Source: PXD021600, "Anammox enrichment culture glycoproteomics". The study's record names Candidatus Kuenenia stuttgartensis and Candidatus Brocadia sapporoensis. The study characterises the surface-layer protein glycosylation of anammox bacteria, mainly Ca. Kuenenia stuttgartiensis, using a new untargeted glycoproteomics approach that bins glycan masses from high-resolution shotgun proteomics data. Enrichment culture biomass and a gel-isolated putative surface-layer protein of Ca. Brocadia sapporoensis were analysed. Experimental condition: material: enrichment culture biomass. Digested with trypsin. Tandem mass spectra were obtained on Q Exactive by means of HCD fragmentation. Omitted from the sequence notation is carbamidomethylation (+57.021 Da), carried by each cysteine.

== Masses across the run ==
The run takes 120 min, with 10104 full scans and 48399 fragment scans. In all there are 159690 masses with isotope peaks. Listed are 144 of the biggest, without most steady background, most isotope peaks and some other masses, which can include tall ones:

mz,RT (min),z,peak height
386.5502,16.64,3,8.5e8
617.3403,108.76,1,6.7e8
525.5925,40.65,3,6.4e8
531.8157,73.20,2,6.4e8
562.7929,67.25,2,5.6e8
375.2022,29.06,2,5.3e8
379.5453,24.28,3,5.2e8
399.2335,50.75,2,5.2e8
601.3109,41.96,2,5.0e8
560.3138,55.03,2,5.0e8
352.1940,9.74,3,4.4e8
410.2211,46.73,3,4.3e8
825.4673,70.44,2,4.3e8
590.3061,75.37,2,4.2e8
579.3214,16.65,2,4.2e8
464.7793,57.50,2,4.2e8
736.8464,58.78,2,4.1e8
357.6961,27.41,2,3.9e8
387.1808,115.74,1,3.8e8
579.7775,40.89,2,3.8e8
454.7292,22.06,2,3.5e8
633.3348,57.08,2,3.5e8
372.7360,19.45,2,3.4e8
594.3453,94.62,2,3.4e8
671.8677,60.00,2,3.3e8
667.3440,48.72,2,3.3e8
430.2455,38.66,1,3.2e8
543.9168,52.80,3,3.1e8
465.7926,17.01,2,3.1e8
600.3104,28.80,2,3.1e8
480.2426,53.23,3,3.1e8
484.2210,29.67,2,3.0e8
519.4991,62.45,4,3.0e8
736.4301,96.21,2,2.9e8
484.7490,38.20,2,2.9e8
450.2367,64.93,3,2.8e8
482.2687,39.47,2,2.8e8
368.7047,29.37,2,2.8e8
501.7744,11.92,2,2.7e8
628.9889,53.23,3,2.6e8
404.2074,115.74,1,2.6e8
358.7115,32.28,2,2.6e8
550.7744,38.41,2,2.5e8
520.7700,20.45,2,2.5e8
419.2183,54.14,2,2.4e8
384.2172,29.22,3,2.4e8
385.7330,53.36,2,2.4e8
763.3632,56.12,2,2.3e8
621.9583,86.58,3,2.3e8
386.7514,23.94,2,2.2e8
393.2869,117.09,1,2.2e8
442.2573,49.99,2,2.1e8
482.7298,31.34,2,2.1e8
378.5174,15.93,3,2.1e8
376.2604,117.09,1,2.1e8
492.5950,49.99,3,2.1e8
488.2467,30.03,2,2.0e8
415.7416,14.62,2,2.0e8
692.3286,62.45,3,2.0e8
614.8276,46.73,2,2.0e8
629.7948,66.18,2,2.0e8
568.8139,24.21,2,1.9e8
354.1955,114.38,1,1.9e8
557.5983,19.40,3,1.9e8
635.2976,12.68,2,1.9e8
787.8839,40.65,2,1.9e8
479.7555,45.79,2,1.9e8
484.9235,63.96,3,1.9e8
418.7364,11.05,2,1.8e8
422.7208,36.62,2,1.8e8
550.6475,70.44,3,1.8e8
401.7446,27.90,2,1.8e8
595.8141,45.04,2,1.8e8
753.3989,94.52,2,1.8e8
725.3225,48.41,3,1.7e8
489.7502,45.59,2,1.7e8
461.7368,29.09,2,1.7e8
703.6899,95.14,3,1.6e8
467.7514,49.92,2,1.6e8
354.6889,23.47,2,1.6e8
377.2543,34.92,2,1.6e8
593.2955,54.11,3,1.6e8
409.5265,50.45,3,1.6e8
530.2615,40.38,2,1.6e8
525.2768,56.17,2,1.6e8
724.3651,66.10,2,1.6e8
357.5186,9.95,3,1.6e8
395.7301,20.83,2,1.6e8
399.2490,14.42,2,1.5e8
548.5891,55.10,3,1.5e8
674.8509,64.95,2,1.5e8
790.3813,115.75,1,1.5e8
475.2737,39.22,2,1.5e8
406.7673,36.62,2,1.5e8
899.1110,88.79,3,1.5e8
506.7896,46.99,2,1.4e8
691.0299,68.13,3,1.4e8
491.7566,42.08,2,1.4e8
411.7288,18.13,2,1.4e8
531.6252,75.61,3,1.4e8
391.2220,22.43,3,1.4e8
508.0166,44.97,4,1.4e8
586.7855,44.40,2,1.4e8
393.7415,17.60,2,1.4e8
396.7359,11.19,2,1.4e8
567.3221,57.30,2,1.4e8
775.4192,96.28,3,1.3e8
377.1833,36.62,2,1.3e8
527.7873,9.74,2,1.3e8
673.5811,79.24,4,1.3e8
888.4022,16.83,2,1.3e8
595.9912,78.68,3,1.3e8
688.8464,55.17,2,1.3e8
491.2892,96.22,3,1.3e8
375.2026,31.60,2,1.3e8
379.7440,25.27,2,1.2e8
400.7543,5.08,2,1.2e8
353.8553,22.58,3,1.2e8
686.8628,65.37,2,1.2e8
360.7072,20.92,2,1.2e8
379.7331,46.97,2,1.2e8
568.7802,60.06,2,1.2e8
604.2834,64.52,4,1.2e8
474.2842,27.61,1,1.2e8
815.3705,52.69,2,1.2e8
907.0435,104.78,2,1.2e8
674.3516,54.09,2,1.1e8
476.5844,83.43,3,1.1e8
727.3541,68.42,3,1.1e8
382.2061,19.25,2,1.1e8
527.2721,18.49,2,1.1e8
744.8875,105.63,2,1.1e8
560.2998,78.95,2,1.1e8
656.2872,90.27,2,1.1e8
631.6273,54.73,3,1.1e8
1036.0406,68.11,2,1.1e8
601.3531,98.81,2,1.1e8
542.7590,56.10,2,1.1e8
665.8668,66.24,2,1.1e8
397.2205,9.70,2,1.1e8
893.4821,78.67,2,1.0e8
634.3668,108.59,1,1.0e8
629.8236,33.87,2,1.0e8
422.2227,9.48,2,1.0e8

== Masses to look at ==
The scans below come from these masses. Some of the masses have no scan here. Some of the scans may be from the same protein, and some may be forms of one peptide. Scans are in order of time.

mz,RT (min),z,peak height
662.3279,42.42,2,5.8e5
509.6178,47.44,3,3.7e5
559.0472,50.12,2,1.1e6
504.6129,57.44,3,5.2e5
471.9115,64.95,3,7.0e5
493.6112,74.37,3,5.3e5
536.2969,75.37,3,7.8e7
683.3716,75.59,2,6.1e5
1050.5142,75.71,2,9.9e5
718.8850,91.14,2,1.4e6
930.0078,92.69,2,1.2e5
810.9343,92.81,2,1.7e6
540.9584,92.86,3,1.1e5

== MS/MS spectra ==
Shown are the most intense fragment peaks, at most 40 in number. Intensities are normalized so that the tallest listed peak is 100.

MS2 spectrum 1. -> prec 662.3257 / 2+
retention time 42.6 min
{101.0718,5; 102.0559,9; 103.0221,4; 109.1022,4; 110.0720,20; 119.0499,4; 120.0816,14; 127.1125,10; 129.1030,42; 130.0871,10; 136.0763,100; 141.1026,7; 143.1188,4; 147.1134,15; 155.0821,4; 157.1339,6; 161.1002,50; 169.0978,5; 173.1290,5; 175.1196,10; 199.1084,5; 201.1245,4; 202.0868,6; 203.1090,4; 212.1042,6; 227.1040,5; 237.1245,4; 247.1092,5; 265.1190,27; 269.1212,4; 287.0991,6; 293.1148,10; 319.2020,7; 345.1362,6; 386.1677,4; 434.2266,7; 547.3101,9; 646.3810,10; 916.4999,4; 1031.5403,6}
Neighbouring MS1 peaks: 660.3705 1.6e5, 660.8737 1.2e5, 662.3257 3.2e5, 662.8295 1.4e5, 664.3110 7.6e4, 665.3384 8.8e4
Candidates, best first:
* YEDGNVVIDTAK - 99%
Fragment annotation:
ion	m/z
Imm-Y	136.0763
y1-H2O	129.1030
a2	265.1190
y1	147.1134
b2	293.1148
y6	646.3810
y1-NH3	130.0871
Imm-E	102.0559
y5	547.3101
y3	319.2020
y4	434.2266
y10	1031.5403
internal-DGN	287.0991
internal-DGNV	386.1677
y2-NH3	201.1245

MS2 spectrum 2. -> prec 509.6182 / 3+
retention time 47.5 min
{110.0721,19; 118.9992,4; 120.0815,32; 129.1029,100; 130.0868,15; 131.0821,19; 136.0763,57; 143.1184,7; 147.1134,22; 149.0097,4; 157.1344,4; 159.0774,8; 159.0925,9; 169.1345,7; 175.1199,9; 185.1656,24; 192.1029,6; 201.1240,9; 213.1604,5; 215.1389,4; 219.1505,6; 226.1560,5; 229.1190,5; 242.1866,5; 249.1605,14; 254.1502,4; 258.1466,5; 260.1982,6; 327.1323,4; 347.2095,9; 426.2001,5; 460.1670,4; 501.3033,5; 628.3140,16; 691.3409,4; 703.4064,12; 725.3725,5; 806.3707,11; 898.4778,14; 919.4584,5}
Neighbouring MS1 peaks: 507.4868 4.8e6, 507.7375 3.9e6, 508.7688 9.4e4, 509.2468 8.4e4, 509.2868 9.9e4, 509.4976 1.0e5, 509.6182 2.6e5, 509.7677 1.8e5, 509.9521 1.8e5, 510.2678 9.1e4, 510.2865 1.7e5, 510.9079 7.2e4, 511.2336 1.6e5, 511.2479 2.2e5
Candidates, best first:
* KPGVMDPVEQSVIK - 85%
Fragment annotation:
ion	m/z
y1-H2O	129.1029
y1	147.1134
b6	628.3140
y1-NH3	130.0868
y6	703.4064
y2	260.1982
b2	226.1560
b7	725.3725
y2-H2O	242.1866
y4-NH3²⁺	215.1389

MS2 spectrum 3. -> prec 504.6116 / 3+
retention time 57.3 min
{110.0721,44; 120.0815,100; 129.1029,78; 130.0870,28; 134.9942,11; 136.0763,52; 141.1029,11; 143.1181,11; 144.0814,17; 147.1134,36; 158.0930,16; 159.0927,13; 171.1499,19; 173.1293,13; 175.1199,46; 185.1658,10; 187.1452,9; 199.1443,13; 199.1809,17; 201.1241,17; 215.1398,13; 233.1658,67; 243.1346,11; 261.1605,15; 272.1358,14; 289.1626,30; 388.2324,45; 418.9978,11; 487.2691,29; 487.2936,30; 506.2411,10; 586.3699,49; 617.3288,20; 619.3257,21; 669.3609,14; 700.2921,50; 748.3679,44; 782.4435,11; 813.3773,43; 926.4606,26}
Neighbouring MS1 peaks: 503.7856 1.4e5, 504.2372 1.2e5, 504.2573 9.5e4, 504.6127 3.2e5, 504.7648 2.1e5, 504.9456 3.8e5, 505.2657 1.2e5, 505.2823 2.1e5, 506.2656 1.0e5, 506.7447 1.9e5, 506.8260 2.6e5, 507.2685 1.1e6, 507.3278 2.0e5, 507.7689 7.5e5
Candidates, best first:
* ESRPDDLIVVVGGR - 99%
Fragment annotation:
ion	m/z
b6	700.2921
y6	586.3699
y1	175.1199
y4	388.2324
b7	813.3773
y3	289.1626
b8	926.4606
y1-NH3	158.0930
b13²⁺	669.3609
y3-NH3	272.1358

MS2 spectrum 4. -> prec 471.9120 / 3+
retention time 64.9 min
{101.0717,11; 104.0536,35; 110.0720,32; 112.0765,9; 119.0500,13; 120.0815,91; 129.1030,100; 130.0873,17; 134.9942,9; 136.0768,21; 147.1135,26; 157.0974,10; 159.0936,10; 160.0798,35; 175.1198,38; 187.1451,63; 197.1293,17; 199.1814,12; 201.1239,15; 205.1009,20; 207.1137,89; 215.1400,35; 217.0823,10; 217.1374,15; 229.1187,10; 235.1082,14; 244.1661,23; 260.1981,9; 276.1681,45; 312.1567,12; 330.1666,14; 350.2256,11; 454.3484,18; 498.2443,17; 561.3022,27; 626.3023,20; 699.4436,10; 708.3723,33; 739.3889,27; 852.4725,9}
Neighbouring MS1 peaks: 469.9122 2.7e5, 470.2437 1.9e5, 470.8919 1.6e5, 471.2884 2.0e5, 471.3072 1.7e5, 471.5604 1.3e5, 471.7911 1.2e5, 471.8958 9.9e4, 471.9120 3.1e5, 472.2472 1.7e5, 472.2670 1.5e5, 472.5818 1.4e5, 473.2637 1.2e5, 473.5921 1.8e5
Candidates, best first:
* MTLDTLLQAHDR - 90%
Fragment annotation:
ion	m/z
y1	175.1198
Imm-M	104.0536
Imm-H	110.0720
y6	739.3889
y5	626.3023
a2	205.1009
y4	498.2443
Imm-Q	101.0717
y7	852.4725

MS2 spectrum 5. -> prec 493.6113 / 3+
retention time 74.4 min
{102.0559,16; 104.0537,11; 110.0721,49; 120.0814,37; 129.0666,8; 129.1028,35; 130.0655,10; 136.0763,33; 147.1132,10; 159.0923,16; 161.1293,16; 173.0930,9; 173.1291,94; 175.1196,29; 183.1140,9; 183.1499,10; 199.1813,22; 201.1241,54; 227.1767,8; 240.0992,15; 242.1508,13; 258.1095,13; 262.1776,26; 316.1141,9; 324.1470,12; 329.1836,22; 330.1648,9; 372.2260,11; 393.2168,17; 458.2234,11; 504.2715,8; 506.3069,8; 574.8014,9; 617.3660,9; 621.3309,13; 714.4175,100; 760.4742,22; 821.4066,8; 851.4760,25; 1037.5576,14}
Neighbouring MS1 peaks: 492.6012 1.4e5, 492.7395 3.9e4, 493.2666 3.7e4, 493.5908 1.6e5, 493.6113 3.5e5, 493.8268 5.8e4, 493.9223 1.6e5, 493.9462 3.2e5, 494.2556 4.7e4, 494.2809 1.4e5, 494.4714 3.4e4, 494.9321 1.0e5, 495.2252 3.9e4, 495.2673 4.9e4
Candidates, best first:
* ISIQWHPLSLER - 99%
Fragment annotation:
ion	m/z
y6	714.4175
a2	173.1291
b2	201.1241
Imm-H	110.0721
y1	175.1196
y7	851.4760
internal-SIQ	329.1836
Imm-W	159.0923
Imm-E	102.0559
y8	1037.5576
internal-IQ	242.1508
internal-WH	324.1470
b2-H2O	183.1140
y9-NH3²⁺	574.8014
internal-SLE	330.1648
y5	617.3660

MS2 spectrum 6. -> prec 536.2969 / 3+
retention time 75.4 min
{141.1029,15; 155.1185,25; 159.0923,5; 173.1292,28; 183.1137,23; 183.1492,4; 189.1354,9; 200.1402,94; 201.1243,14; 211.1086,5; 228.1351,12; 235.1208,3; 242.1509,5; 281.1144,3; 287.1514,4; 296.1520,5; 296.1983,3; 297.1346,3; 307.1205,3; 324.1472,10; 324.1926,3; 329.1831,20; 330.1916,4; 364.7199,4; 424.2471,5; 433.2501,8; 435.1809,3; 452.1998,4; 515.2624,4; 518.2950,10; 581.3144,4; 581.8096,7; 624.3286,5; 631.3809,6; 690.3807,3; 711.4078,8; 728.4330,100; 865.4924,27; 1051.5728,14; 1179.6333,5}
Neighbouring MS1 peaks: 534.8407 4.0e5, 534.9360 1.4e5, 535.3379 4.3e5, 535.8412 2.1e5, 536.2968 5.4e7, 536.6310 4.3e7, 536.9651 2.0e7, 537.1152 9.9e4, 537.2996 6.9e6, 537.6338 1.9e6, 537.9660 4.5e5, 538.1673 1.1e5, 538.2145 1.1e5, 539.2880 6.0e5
Candidates, best first:
* NISIQWHPLSLER(+14.02) - 80%
* NISIQWHPLSLE(+14.02)R - 5%
Fragment annotation under the best match:
ion	m/z
y6	728.4330
a2	200.1402
internal-IS-CO	173.1292
y7	865.4924
internal-IS-H2O	183.1137
internal-SIQ	329.1831
y8	1051.5728
internal-IS	201.1243
b2	228.1351
y4	518.2950
internal-WH	324.1472
y1	189.1354
y6-NH3	711.4078
y7²⁺	433.2501
y9-NH3²⁺	581.8096
y5	631.3809
Imm-W	159.0923
y7-H2O²⁺	424.2471
b2-NH3	211.1086
internal-IQ	242.1509
y9	1179.6333
internal-WH-CO	296.1520
y6²⁺	364.7199
y9-H2O²⁺	581.3144
internal-SIQW	515.2624
y11²⁺	690.3807
internal-HP	235.1208

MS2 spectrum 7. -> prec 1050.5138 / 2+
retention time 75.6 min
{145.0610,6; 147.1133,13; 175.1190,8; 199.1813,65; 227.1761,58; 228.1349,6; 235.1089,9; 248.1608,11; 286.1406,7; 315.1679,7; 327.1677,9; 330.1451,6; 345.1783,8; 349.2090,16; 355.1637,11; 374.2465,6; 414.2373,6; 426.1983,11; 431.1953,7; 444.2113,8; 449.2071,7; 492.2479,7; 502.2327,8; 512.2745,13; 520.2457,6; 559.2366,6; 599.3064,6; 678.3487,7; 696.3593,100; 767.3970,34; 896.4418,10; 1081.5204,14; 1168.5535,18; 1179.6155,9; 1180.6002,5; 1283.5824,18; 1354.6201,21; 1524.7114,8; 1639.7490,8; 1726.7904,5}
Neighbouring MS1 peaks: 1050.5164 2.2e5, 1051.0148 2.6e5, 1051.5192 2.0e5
Candidates, best first: not identified

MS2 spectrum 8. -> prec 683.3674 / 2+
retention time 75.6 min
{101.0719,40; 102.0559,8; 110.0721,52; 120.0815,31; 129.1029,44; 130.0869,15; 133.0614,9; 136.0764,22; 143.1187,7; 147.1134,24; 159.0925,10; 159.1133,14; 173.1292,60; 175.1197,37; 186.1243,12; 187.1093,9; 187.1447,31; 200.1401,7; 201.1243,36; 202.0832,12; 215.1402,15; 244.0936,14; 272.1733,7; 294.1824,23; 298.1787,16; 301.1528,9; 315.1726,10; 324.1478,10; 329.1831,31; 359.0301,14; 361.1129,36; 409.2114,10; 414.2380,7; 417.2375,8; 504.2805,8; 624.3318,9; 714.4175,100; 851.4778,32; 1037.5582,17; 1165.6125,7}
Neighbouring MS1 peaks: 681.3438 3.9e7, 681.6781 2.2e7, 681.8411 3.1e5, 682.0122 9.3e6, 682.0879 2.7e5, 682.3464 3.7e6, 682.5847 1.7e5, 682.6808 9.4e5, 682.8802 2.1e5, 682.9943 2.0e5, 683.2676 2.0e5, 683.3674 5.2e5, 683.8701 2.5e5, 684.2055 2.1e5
Compared with scan 5, the neutral mass is about 113.09 Da lighter. The peaks in common include that scan's y1, y6, y7 and y8. Shifted by that mass: scan 5's y5 to 504.2805 (y4 here).
Candidates, best first:
* SIQWHPLSLER - 99%
Fragment annotation:
ion	m/z
y6	714.4175
a2	173.1292
Imm-H	110.0721
Imm-Q	101.0719
y1	175.1197
b2	201.1243
y7	851.4778
b3	329.1831
y8	1037.5582
internal-PLS	298.1787
internal-WH	324.1478
Imm-W	159.0925
y4	504.2805
Imm-E	102.0559
y9	1165.6125

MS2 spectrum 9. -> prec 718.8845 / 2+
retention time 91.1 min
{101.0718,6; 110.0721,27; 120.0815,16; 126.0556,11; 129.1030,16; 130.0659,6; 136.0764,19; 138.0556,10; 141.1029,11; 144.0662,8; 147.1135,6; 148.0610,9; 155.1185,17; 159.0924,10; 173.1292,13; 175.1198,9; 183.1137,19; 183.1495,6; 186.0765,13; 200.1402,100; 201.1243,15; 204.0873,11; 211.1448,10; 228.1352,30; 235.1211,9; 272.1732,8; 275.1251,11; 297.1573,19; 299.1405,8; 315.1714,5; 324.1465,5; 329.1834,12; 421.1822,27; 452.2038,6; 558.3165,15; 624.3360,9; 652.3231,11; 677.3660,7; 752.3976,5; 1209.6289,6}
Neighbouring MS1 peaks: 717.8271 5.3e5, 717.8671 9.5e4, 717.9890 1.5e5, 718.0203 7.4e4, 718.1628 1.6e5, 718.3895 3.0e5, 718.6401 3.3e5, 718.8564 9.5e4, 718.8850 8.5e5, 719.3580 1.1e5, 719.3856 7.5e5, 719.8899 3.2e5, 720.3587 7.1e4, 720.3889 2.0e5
Candidates, best first:
* NISIQWHPLSLE - 60%
Fragment annotation:
ion	m/z
a2	200.1402
b2	228.1352
Imm-H	110.0721
b3-H2O	297.1573
internal-IS-H2O	183.1137
y5	558.3165
internal-IS	201.1243
internal-IS-CO	173.1292
internal-SIQ	329.1834
Imm-W	159.0924
internal-PL	211.1448
internal-HP	235.1211
y1	148.0610
y6-H2O	677.3660
internal-PL-CO	183.1495
y10	1209.6289
internal-QWH	452.2038
Imm-Q	101.0718
internal-WH	324.1465
b3	315.1714

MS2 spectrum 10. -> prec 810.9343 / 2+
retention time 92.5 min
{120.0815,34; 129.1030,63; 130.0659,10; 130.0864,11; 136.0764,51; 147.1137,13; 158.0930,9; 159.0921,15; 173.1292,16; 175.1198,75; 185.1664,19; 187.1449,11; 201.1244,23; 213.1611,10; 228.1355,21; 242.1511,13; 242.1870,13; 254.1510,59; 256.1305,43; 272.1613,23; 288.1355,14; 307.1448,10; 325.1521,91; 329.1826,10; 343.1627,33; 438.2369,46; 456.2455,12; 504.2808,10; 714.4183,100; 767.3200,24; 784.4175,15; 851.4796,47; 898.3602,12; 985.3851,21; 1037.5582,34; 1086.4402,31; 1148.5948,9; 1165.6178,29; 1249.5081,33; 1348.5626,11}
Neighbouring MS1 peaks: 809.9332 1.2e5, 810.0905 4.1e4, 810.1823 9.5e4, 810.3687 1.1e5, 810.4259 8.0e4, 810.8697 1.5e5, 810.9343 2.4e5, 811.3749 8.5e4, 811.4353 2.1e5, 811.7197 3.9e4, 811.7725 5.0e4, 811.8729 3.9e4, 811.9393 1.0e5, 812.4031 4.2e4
Relative to scan 5, this peptide measures about 142.04 Da heavier. Shared peaks include scan 5's y1, y6, y7 and y8. Shifted by that mass: that scan's b2 to 343.1627 (b3 here).
Candidates, best first:
* (+27.99)-NISIQWHPLSLER - 85%
Fragment annotation:
ion	m/z
y6	714.4183
b3-H2O	325.1521
y1	175.1198
y7	851.4796
b4-H2O	438.2369
b2	256.1305
y8	1037.5582
b3	343.1627
y9	1165.6178
internal-IS	201.1244
a2	228.1355
internal-IS-CO	173.1292
Imm-W	159.0921
internal-IQ	242.1511
b4	456.2455
y4	504.2808
internal-SIQ	329.1826
y1-NH3	158.0930
y9-NH3	1148.5948

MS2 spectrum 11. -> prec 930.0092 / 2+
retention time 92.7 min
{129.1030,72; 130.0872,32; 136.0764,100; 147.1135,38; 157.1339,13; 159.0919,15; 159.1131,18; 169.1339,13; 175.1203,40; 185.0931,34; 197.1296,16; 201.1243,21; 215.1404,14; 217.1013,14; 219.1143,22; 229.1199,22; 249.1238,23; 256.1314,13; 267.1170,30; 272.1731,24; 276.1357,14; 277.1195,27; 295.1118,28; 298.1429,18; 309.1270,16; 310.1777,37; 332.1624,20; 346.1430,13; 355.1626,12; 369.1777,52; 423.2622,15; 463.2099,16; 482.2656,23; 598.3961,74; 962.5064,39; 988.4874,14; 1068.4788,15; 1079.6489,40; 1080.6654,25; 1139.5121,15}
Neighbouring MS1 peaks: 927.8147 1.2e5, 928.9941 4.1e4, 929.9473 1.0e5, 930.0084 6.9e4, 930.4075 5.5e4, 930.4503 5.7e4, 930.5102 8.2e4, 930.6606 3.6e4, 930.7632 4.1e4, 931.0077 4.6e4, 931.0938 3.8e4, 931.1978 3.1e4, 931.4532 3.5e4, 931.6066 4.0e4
Candidates, best first:
* YMIDASVPAEAIPVIAAK - 55%
Fragment annotation:
ion	m/z
Imm-Y	136.0764
y6	598.3961
y1-H2O	129.1030
internal-PAEA	369.1777
y11	1079.6489
y1	147.1135
y1-NH3	130.0872
a2	267.1170
b2	295.1118
y2-NH3	201.1243

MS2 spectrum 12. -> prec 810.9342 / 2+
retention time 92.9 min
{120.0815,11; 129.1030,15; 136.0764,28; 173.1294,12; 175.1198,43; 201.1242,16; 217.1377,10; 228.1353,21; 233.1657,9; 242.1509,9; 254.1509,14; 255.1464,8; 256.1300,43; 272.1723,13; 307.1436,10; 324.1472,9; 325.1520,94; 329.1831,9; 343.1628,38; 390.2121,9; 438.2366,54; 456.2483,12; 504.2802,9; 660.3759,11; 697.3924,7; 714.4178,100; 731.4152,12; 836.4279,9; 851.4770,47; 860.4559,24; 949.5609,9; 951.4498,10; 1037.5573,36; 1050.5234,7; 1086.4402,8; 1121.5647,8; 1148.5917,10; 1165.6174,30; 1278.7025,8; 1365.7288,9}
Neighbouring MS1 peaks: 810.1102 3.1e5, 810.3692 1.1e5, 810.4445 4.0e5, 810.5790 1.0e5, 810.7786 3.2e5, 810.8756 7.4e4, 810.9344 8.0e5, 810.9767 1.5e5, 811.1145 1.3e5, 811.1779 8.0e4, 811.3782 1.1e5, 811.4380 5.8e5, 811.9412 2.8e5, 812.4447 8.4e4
Same precursor as scan 10 and at about the same time. Shared peaks include scan 10's b3, b4, y1, y4, y6, y7, y8 and y9.
Candidates, best first:
* (+27.99)-NISIQWHPLSLER - 90%
Fragment annotation:
ion	m/z
y6	714.4178
b3-H2O	325.1520
b4-H2O	438.2366
y7	851.4770
b2	256.1300
y1	175.1198
b3	343.1628
y8	1037.5573
y9	1165.6174
a2	228.1353
internal-IS	201.1242
internal-IS-CO	173.1294
b4	456.2483
y9-NH3	1148.5917
y4	504.2802
internal-IQ	242.1509
internal-SIQ	329.1831
y11	1365.7288
internal-WH	324.1472
y10	1278.7025
y6-NH3	697.3924

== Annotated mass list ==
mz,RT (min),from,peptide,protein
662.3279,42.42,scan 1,YEDGNVVIDTAK,cooF
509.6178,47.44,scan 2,KPGVMDPVEQSVIK,PurC
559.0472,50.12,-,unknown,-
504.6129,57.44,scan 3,ESRPDDLIVVVGGR,PurC
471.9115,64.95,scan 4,MTLDTLLQAHDR,PurC
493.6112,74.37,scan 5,ISIQWHPLSLER,nrxC
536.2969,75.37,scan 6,NISIQWHPLSLER(+14.02) (site uncertain),nrxC
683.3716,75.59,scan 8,SIQWHPLSLER,nrxC
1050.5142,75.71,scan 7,unknown,-
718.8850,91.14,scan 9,NISIQWHPLSLE (uncertain),"nrxC, if the peptide is right"
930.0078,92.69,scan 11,YMIDASVPAEAIPVIAAK (uncertain),"PurC, if the peptide is right"
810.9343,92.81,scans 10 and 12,(+27.99)-NISIQWHPLSLER,nrxC
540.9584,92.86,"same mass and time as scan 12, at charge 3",(+27.99)-NISIQWHPLSLER,nrxC

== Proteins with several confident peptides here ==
- Scans 2, 3 and 4: 3 peptides of Phosphoribosylformylglycinamidine synthase subunit PurL (PurC, Q1Q6R1, Kuenenia stuttgartiensis). These scans cover residues 92-105, 404-417 and 455-466 of its 955 residues. Scan 11 may belong here too.
- Scans 5, 6, 8, 10 and 12: 3 peptides of Nitrite oxidoreductase subunit C (nrxC, Q1PZD4, Kuenenia stuttgartiensis). These scans cover residues 306-318 of its 322 residues. Scan 9 may belong here too.